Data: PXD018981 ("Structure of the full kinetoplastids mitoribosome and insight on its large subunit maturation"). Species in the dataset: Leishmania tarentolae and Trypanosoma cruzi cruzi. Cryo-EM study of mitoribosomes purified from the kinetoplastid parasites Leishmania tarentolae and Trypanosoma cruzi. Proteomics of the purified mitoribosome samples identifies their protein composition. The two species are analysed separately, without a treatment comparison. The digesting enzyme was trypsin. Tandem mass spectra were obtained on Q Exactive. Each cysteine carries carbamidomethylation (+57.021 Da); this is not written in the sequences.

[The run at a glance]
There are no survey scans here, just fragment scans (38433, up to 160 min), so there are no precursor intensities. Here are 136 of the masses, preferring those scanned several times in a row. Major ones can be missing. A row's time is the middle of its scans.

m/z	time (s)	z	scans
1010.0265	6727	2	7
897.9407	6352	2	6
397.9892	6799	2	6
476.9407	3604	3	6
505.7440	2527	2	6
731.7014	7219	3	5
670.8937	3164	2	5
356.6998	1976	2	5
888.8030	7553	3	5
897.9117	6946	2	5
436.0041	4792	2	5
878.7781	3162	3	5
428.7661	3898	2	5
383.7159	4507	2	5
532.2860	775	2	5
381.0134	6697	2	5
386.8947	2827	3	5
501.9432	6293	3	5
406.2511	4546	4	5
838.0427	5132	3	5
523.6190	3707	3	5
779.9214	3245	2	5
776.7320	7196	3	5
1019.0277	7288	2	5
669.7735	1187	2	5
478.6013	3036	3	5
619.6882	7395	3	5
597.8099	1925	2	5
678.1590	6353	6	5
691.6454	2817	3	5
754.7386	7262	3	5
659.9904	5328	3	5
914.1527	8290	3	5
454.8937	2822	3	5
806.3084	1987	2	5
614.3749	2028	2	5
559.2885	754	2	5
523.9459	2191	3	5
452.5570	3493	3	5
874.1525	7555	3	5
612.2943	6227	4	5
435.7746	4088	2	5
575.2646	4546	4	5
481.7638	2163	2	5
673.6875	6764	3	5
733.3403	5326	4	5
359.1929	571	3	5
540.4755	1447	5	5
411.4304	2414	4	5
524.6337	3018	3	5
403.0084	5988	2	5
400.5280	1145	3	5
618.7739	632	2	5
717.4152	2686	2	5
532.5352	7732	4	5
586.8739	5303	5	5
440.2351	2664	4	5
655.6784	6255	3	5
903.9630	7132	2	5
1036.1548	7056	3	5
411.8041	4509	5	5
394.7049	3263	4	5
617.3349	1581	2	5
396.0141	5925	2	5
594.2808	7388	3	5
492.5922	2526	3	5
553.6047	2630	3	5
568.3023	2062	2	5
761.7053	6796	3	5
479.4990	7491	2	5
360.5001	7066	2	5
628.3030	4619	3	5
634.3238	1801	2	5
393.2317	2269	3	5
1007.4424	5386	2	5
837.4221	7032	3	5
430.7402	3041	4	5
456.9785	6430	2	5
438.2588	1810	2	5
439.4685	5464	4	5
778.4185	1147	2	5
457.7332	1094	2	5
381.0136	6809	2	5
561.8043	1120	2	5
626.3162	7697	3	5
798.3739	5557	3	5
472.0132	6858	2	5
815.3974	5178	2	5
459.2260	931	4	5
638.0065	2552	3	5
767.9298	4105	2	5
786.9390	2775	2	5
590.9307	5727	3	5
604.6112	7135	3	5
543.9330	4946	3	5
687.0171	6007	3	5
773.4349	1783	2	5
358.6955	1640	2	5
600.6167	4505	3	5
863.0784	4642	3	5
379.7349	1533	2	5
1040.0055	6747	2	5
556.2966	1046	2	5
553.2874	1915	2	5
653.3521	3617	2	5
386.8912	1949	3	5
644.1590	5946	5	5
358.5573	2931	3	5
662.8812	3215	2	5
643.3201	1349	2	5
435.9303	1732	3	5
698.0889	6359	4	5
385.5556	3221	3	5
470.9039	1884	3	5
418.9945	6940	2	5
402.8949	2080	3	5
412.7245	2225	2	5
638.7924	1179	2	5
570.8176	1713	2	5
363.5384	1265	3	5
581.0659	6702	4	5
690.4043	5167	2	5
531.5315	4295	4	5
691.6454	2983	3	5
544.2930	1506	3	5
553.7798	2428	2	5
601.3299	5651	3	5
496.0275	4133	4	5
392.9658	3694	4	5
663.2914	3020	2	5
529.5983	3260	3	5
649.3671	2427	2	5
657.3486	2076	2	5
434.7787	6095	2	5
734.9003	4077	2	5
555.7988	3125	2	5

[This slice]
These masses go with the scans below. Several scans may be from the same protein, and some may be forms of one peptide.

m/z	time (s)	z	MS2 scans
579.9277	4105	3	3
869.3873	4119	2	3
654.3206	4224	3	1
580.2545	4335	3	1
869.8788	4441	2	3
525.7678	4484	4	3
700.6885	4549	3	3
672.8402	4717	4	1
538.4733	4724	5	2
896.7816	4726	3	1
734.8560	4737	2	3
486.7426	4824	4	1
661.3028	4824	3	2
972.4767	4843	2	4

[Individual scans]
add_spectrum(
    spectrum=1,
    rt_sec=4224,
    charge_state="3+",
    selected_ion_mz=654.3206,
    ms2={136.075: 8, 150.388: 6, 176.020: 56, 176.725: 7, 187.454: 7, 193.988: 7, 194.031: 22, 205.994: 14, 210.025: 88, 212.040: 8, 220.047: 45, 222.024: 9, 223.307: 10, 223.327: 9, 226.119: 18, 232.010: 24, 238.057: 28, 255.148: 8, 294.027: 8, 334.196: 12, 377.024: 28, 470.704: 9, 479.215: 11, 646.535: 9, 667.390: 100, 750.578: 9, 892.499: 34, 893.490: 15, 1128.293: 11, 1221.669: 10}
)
Sequence: SPYKEMGM(+15.99)QPQPNLAPR picked at isotope +1 [0.35]; SPYKEM(+15.99)GMQPQPNLAPR picked at isotope +1 [0.20]
Fragment ions for the first candidate:
667.390 y6
334.196 y6²⁺
892.499 y8
470.704 b8²⁺
255.148 y2-NH3
136.075 imm(Y)

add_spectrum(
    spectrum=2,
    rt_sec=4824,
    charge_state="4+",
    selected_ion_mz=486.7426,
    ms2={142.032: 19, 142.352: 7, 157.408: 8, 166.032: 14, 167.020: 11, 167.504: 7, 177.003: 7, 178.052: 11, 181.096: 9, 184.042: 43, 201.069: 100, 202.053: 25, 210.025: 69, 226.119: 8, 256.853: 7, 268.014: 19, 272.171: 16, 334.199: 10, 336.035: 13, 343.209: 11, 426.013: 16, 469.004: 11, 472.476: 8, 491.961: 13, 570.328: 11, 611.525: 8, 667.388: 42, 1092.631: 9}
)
Sequence: SPYKEMGMQPQPNLAPR [0.90]
Fragment ions:
272.171 y2
343.209 y3
570.328 y5
667.388 y6
334.199 y6²⁺

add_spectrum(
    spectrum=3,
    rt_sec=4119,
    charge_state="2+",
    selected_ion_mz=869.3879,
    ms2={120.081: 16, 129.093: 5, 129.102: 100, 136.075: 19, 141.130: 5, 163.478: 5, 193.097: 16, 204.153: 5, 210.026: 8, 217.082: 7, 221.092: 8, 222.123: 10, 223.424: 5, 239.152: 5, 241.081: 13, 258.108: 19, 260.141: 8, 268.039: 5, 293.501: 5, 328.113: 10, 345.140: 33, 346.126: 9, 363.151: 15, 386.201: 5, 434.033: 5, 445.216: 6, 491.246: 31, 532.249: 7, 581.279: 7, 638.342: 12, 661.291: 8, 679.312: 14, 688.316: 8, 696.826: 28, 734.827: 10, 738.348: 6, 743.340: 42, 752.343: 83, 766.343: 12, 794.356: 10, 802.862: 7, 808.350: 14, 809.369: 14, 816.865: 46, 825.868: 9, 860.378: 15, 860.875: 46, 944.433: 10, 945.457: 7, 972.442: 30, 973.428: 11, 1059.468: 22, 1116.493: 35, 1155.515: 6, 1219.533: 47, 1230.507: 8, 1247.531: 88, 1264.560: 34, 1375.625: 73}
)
Sequence: GYFGRNNYSGMKQES [0.99]
Fragment ions:
363.151 y3
491.246 y4
679.312 y6
766.343 y7
221.092 b2
581.279 b5
809.369 b7
972.442 b8
1059.468 b9
1116.493 b10
1247.531 b11
1375.625 b12
688.316 b12²⁺
752.343 b13²⁺
816.865 b14²⁺
217.082 y2-H2O
345.140 y3-H2O
346.126 y3-NH3
661.291 y6-H2O
1230.507 b11-NH3
743.340 b13-H2O²⁺
808.350 b14-NH3²⁺
193.097 a2
1219.533 a11
860.378 precursor-H2O²⁺
860.875 precursor-NH3²⁺
258.108 internal QE
260.141 internal MK
386.201 internal KQE
120.081 imm(F)
136.075 imm(Y)

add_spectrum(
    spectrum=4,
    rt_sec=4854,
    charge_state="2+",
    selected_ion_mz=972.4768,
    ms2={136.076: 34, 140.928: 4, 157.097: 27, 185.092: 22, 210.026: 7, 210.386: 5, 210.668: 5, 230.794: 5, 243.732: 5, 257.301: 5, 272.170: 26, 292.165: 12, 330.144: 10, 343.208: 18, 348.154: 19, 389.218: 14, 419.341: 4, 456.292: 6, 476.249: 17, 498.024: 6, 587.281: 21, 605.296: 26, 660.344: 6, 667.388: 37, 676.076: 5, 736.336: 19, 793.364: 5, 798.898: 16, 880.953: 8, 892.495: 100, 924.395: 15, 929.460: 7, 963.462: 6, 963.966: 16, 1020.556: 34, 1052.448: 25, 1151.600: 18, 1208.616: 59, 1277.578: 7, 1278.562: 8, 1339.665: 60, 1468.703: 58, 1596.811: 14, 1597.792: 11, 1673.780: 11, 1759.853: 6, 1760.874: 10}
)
The same neutral mass as scan 2, in a different charge state. Recurring here: scan 2's y2, y3 and y6.
Sequence: SPYKEMGMQPQPNLAPR [0.99]
Fragment ions:
272.170 y2
343.208 y3
456.292 y4
667.388 y6
892.495 y8
1020.556 y9
1151.600 y10
1208.616 y11
1339.665 y12
1468.703 y13
1596.811 y14
798.898 y14²⁺
1759.853 y15
185.092 b2
348.154 b3
476.249 b4
605.296 b5
736.336 b6
793.364 b7
924.395 b8
1052.448 b9
1277.578 b11
330.144 b3-H2O
587.281 b5-H2O
157.097 a2
963.462 precursor-H2O²⁺
963.966 precursor-NH3²⁺
292.165 internal YK
389.218 internal PYK
136.076 imm(Y)

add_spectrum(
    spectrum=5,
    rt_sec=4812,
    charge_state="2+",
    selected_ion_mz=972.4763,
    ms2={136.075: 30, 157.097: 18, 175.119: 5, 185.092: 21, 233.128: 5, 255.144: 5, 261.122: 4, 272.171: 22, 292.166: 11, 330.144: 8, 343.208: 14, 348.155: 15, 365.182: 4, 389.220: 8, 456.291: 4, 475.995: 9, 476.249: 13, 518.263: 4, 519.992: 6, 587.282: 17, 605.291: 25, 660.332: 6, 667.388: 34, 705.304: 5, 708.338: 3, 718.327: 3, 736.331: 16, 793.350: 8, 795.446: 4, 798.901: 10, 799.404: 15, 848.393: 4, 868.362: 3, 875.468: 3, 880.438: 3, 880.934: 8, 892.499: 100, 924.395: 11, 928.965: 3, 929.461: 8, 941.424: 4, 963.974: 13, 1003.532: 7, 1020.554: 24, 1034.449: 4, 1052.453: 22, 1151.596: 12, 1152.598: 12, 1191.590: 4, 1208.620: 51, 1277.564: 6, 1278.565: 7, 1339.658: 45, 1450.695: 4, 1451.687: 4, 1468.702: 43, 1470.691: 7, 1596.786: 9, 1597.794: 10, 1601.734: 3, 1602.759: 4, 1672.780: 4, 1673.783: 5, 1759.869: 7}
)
Same precursor as scan 4. The peaks in common include scan 4's y9, y10, y11, y12, y13, y14, y14²⁺ and y15.
Sequence: SPYKEMGMQPQPNLAPR [0.99]
Fragment ions:
175.119 y1
272.171 y2
343.208 y3
456.291 y4
667.388 y6
795.446 y7
892.499 y8
1020.554 y9
1151.596 y10
1208.620 y11
1339.658 y12
1468.702 y13
1596.786 y14
798.901 y14²⁺
1759.869 y15
880.438 y15²⁺
928.965 y16²⁺
185.092 b2
348.155 b3
476.249 b4
605.291 b5
736.331 b6
793.350 b7
924.395 b8
1052.453 b9
1277.564 b11
1601.734 b14
1672.780 b15
255.144 y2-NH3
875.468 y8-NH3
1003.532 y9-NH3
1191.590 y11-NH3
1450.695 y13-H2O
330.144 b3-H2O
587.282 b5-H2O
718.327 b6-H2O
1034.449 b9-H2O
157.097 a2
708.338 a6
233.128 internal PY-CO
261.122 internal PY
292.166 internal YK
389.220 internal PYK
518.263 internal PYKE
136.075 imm(Y)
799.404 y14²⁺ isotope
1152.598 y10 isotope
1278.565 b11 isotope
1451.687 y13-H2O isotope
1597.794 y14 isotope
1673.783 b15 isotope

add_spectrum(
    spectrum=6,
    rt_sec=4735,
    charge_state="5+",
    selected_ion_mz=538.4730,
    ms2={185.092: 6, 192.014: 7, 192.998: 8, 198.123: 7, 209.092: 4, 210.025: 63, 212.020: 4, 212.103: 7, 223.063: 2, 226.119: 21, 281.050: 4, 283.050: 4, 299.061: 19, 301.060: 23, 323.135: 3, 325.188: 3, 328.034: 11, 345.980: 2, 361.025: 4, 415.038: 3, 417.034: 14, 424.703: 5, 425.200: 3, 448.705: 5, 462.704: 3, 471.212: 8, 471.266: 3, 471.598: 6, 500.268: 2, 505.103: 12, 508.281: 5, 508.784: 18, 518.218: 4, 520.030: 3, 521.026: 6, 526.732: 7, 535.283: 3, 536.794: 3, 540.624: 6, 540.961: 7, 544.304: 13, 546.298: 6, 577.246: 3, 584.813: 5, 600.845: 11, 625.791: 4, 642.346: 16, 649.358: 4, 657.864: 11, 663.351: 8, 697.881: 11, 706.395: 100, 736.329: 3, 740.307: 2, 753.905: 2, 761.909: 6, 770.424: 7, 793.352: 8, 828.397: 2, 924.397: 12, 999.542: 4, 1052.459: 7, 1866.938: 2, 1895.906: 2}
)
Relative to scan 4, this peptide measures about 744.39 Da heavier. Shared peaks include scan 4's b2, b6, b7, b8 and b9.
Sequence: SPYKEMGMQPQPNLAPRYEARPK [0.99]
Fragment ions:
508.784 y8²⁺
544.304 y9²⁺
600.845 y10²⁺
657.864 y11²⁺
706.395 y12²⁺
471.266 y12³⁺
770.424 y13²⁺
546.298 y14³⁺
185.092 b2
736.329 b6
793.352 b7
924.397 b8
462.704 b8²⁺
1052.459 b9
526.732 b9²⁺
999.542 y8-NH3
500.268 y8-NH3²⁺
649.358 y11-NH3²⁺
697.881 y12-NH3²⁺
761.909 y13-NH3²⁺
518.218 b9-NH3²⁺
828.397 b15-NH3²⁺
198.123 internal QP-CO
212.103 internal PN
226.119 internal QP
325.188 internal PNL
471.598 y12³⁺ isotope

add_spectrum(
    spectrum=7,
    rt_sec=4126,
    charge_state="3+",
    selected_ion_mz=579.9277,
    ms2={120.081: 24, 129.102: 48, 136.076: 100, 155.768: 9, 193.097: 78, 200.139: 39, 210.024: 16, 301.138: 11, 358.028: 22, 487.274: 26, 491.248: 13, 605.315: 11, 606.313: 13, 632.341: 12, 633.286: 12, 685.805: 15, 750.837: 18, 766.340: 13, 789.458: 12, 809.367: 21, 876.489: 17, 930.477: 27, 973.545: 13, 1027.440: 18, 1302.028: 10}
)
Same neutral mass as scan 3, in a different charge state and at about the same time. The peaks in common include that scan's b7, y4 and y7.
Sequence: GYFGRNNYSGMKQES [0.90]
Fragment ions:
491.248 y4
766.340 y7
685.805 y12²⁺
809.367 b7
750.837 y13-NH3²⁺
193.097 a2
120.081 imm(F)
136.076 imm(Y)

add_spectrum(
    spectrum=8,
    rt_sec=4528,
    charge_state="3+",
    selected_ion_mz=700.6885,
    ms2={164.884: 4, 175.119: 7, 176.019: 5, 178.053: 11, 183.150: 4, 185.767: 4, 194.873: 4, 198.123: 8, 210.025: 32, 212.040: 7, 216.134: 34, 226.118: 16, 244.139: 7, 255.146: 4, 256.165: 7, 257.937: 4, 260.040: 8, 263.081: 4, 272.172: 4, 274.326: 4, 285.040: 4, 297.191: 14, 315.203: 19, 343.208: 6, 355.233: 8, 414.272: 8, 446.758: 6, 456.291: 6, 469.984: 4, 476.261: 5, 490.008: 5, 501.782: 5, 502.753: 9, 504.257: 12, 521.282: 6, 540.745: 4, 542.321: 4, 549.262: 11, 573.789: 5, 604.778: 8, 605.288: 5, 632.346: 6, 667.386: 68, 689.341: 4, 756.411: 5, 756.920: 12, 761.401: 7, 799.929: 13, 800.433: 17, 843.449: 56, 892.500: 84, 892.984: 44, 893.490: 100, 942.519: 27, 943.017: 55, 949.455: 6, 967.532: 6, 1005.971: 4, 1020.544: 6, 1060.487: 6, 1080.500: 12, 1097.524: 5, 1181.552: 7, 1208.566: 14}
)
Relative to scan 2, the neutral mass is about 156.10 Da heavier. The peaks in common include scan 2's y2, y3 and y6.
Sequence: RSPYKEMGMQPQPNLAPR [0.99]
Fragment ions:
175.119 y1
272.172 y2
343.208 y3
456.291 y4
667.386 y6
892.500 y8
446.758 y8²⁺
1020.544 y9
244.139 b2
504.257 b4
632.346 b5
761.401 b6
949.455 b8
1080.500 b9
540.745 b9²⁺
1208.566 b10
604.778 b10²⁺
255.146 y2-NH3
476.261 a4

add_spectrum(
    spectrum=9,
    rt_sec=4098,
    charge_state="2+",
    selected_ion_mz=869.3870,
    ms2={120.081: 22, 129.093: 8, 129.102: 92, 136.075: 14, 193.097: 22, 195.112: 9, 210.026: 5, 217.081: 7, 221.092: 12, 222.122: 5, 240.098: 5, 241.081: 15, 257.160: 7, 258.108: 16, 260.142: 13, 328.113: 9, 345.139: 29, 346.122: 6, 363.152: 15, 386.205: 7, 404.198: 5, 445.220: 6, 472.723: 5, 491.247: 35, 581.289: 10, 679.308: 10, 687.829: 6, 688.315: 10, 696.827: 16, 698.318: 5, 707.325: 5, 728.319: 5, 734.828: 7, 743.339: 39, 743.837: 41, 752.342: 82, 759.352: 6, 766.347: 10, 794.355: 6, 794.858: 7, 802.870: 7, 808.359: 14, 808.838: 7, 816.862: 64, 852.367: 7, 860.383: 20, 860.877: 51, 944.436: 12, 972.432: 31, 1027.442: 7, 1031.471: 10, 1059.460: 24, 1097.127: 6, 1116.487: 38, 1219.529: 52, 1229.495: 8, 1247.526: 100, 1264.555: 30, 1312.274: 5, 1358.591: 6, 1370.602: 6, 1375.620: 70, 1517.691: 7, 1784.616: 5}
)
The same precursor as scan 3 and at about the same time. Recurring here: that scan's b12, b12²⁺, b13²⁺, b14²⁺, y3, y4, y6 and y7.
Sequence: GYFGRNNYSGMKQES [0.99]
Fragment ions:
363.152 y3
491.247 y4
679.308 y6
766.347 y7
1370.602 y12
1517.691 y13
221.092 b2
581.289 b5
972.432 b8
1059.460 b9
1116.487 b10
1247.526 b11
1375.620 b12
688.315 b12²⁺
752.342 b13²⁺
816.862 b14²⁺
217.081 y2-H2O
345.139 y3-H2O
346.122 y3-NH3
1358.591 b12-NH3
743.339 b13-H2O²⁺
743.837 b13-NH3²⁺
808.359 b14-NH3²⁺
193.097 a2
944.436 a8
1031.471 a9
1219.529 a11
860.383 precursor-H2O²⁺
860.877 precursor-NH3²⁺
240.098 internal QE-H2O
257.160 internal KQ
258.108 internal QE
260.142 internal MK
386.205 internal KQE
404.198 internal SGMK
445.220 internal GMKQ
120.081 imm(F)
136.075 imm(Y)

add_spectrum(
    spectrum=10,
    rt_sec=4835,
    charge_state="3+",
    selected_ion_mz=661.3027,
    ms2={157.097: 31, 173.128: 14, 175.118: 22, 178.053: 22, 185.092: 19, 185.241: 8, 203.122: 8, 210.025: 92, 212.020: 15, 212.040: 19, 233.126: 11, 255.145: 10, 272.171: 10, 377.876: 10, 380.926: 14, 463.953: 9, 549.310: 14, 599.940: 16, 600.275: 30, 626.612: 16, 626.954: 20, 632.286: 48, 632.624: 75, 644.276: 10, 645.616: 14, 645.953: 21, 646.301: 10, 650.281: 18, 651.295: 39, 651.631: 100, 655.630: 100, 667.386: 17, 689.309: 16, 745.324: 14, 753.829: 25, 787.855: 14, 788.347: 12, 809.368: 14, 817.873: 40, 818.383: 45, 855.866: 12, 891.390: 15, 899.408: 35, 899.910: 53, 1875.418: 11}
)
Sequence: SPYKEMGMQPQPNLAPR and a calcium ion in place of two protons (+37.947 Da), position not fixed by the fragments [0.40]
Fragment ions:
175.118 y1
272.171 y2
667.386 y6
753.829 y13²⁺
817.873 y14²⁺
899.408 y15²⁺
599.940 y15³⁺
632.286 y16³⁺
185.092 b2
855.866 b15²⁺
255.145 y2-NH3
809.368 y14-NH3²⁺
157.097 a2
655.630 precursor-NH3³⁺
600.275 y15³⁺ isotope
632.624 y16³⁺ isotope
899.910 y15²⁺ isotope

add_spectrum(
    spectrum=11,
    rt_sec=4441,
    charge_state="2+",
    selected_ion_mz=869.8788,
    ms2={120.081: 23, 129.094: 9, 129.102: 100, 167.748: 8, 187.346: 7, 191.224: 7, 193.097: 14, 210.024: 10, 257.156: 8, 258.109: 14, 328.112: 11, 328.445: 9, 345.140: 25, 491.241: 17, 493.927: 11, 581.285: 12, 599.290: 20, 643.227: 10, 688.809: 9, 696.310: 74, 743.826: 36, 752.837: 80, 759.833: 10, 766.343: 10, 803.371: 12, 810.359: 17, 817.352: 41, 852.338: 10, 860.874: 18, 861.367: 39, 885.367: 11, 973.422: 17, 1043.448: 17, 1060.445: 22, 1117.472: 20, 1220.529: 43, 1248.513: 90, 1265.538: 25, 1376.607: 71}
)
Against scan 7, the neutral mass is about 0.98 Da heavier. The peaks in common include that scan's y4 and y7. Moved by the same mass: that scan's b7 to 810.359.
Sequence: GYFGRN(+0.98)NYSGMKQES [0.98]
Fragment ions:
491.241 y4
766.343 y7
1043.448 y9
759.833 y13²⁺
581.285 b5
696.310 b6
810.359 b7
973.422 b8
1060.445 b9
1117.472 b10
1248.513 b11
1376.607 b12
688.809 b12²⁺
752.837 b13²⁺
817.352 b14²⁺
345.140 y3-H2O
743.826 b13-H2O²⁺
193.097 a2
860.874 precursor-H2O²⁺
861.367 precursor-NH3²⁺
258.109 internal QE
120.081 imm(F)

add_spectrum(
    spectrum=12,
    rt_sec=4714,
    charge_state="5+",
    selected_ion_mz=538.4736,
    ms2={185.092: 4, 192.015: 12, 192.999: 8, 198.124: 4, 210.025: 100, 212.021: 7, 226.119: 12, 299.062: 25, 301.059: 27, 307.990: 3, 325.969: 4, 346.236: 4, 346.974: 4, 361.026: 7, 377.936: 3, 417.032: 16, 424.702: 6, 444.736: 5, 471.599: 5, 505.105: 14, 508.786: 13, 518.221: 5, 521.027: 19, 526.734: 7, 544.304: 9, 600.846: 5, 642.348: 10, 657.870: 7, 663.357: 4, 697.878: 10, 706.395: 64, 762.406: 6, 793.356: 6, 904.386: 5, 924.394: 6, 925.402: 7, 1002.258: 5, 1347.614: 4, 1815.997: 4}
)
The same precursor as scan 6 and at about the same time. The peaks in common include that scan's b7, b8, b9²⁺, y8²⁺, y9²⁺, y10²⁺, y11²⁺ and y12²⁺.
Sequence: SPYKEMGMQPQPNLAPRYEARPK [0.90]
Fragment ions:
508.786 y8²⁺
544.304 y9²⁺
600.846 y10²⁺
657.870 y11²⁺
706.395 y12²⁺
185.092 b2
793.356 b7
924.394 b8
526.734 b9²⁺
697.878 y12-NH3²⁺
518.221 b9-NH3²⁺
925.402 b8 isotope

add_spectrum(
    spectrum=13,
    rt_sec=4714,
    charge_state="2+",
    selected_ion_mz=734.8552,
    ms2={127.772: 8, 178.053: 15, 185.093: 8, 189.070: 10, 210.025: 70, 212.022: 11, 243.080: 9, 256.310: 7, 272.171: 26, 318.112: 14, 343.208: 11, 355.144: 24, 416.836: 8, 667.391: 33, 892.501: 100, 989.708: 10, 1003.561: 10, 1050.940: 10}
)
Relative to scan 5, the neutral mass is about 475.24 Da lighter. The peaks in common include that scan's y2, y3, y6 and y8. Moved by the same mass: that scan's b7 to 318.112 (b3 here).
Sequence: EMGMQPQPNLAPR [0.90]
Fragment ions:
272.171 y2
343.208 y3
667.391 y6
892.501 y8
318.112 b3
243.080 b2-H2O
189.070 internal MG

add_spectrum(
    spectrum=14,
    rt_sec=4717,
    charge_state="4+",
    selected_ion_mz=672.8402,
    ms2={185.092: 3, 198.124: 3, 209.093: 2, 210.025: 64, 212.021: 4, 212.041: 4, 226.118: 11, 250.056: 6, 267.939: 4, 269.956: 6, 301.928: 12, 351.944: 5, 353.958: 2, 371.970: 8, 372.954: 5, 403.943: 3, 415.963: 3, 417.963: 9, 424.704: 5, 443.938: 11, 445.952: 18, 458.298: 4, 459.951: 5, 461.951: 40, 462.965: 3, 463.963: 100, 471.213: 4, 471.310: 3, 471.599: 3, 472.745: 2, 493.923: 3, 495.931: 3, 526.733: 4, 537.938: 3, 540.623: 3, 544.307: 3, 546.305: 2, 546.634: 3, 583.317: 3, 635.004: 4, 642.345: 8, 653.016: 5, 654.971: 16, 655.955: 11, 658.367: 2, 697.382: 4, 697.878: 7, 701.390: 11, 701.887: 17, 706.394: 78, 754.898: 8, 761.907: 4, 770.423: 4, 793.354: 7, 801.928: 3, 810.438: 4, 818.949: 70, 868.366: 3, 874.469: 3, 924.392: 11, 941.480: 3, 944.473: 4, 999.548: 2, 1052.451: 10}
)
The same neutral mass as scan 12, in a different charge state and at about the same time. Recurring here: that scan's b2, b7, b8, b9²⁺, y9²⁺ and y12²⁺.
Sequence: SPYKEMGMQPQPNLAPRYEARPK [0.90]
Fragment ions:
471.310 y4
544.307 y9²⁺
706.394 y12²⁺
770.423 y13²⁺
818.949 y14²⁺
546.305 y14³⁺
185.092 b2
793.354 b7
924.392 b8
1052.451 b9
526.733 b9²⁺
583.317 y5-NH3
999.548 y8-NH3
697.382 y12-H2O²⁺
697.878 y12-NH3²⁺
761.907 y13-NH3²⁺
810.438 y14-NH3²⁺
874.469 y15-NH3²⁺

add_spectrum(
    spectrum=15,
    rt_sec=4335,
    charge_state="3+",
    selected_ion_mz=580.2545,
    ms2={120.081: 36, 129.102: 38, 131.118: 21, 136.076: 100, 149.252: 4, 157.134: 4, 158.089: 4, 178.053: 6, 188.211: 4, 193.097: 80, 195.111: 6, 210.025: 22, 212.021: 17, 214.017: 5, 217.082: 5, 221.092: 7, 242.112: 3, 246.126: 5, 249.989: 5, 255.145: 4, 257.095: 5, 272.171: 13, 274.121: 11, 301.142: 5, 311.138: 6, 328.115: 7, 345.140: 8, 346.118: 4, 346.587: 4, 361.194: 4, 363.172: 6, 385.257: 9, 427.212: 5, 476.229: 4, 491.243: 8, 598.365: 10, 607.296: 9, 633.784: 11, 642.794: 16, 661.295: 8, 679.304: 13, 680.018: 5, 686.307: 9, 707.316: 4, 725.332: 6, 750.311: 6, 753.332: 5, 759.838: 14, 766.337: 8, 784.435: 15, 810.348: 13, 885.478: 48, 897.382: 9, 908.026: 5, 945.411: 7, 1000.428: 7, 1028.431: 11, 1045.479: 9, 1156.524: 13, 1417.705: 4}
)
Sequence: GYFGRNN(+0.98)YSGMKQES [0.45]; GYFGRN(+0.98)NYSGMKQES [0.40]
Fragment ions for the first candidate:
491.243 y4
246.126 y4²⁺
679.304 y6
766.337 y7
686.307 y12²⁺
759.838 y13²⁺
221.092 b2
810.348 b7
217.082 y2-H2O
345.140 y3-H2O
346.118 y3-NH3
661.295 y6-H2O
193.097 a2
311.138 internal YF
361.194 internal FGR
120.081 imm(F)
136.076 imm(Y)

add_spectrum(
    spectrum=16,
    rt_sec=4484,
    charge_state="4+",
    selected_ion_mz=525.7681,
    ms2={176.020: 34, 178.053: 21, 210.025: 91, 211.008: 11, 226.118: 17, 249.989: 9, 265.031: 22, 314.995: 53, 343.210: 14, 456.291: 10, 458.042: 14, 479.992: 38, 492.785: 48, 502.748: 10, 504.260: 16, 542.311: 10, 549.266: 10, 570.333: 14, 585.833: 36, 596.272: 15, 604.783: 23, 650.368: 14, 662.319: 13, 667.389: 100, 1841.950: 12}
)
The same neutral mass as scan 8, at another charge. Shared peaks include that scan's b4, b10²⁺, y3, y4 and y6.
Sequence: RSPYKEMGMQPQPNLAPR [0.90]
Fragment ions:
343.210 y3
456.291 y4
570.333 y5
667.389 y6
504.260 b4
604.783 b10²⁺
650.368 y6-NH3
596.272 b10-NH3²⁺

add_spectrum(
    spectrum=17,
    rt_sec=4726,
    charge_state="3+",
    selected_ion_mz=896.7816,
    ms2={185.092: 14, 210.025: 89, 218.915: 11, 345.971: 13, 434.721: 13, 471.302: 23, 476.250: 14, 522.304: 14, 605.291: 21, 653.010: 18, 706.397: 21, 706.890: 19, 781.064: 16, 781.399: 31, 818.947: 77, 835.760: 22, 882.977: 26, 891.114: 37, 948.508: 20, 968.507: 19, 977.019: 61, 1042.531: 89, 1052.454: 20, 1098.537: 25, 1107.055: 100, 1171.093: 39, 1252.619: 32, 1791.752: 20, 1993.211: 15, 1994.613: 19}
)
The same neutral mass as scan 6, in a different charge state and at about the same time. The peaks in common include that scan's b2, b9 and y12²⁺.
Sequence: SPYKEMGMQPQPNLAPRYEARPK [0.90]
Fragment ions:
471.302 y4
706.397 y12²⁺
818.947 y14²⁺
882.977 y15²⁺
948.508 y16²⁺
977.019 y17²⁺
1042.531 y18²⁺
1107.055 y19²⁺
1171.093 y20²⁺
781.064 y20³⁺
1252.619 y21²⁺
185.092 b2
476.250 b4
605.291 b5
1052.454 b9
968.507 y17-NH3²⁺
1098.537 y19-NH3²⁺
891.114 precursor-NH3³⁺
781.399 y20³⁺ isotope

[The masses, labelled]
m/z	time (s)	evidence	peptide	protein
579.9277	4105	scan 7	GYFGRNNYSGMKQES	Ubiquitin-like domain-containing protein (A0A2V2VP30)
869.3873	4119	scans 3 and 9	GYFGRNNYSGMKQES	Ubiquitin-like domain-containing protein (A0A2V2VP30)
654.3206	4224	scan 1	SPYKEMGM(+15.99)QPQPNLAPR picked at isotope +1 (only a guess)	Ubiquitin-like domain-containing protein (A0A2V2VP30), if the peptide is right
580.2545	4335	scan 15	GYFGRNN(+0.98)YSGMKQES (site uncertain)	Ubiquitin-like domain-containing protein (A0A2V2VP30)
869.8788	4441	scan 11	GYFGRN(+0.98)NYSGMKQES	Ubiquitin-like domain-containing protein (A0A2V2VP30)
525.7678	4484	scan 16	RSPYKEMGMQPQPNLAPR	Ubiquitin-like domain-containing protein (A0A2V2VP30)
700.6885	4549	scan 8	RSPYKEMGMQPQPNLAPR	Ubiquitin-like domain-containing protein (A0A2V2VP30)
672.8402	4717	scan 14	SPYKEMGMQPQPNLAPRYEARPK	Ubiquitin-like domain-containing protein (A0A2V2VP30)
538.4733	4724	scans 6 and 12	SPYKEMGMQPQPNLAPRYEARPK	Ubiquitin-like domain-containing protein (A0A2V2VP30)
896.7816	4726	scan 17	SPYKEMGMQPQPNLAPRYEARPK	Ubiquitin-like domain-containing protein (A0A2V2VP30)
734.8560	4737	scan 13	EMGMQPQPNLAPR	Ubiquitin-like domain-containing protein (A0A2V2VP30)
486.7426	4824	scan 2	SPYKEMGMQPQPNLAPR	Ubiquitin-like domain-containing protein (A0A2V2VP30)
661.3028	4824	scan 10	SPYKEMGMQPQPNLAPR and a calcium ion in place of two protons (+37.947 Da), position not fixed by the fragments (only a guess)	Ubiquitin-like domain-containing protein (A0A2V2VP30), if the peptide is right
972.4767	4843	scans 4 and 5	SPYKEMGMQPQPNLAPR	Ubiquitin-like domain-containing protein (A0A2V2VP30)

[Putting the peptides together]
- Scans 2, 3, 4, 5, 6, 7, 8, 9, 11, 12, 13, 14, 15, 16 and 17: 5 peptides of Ubiquitin-like domain-containing protein (C3747_261g35, A0A2V2VP30, Trypanosoma cruzi). These scans cover residues 199-237 of its 237 residues. Scans 1 and 10 may belong here too.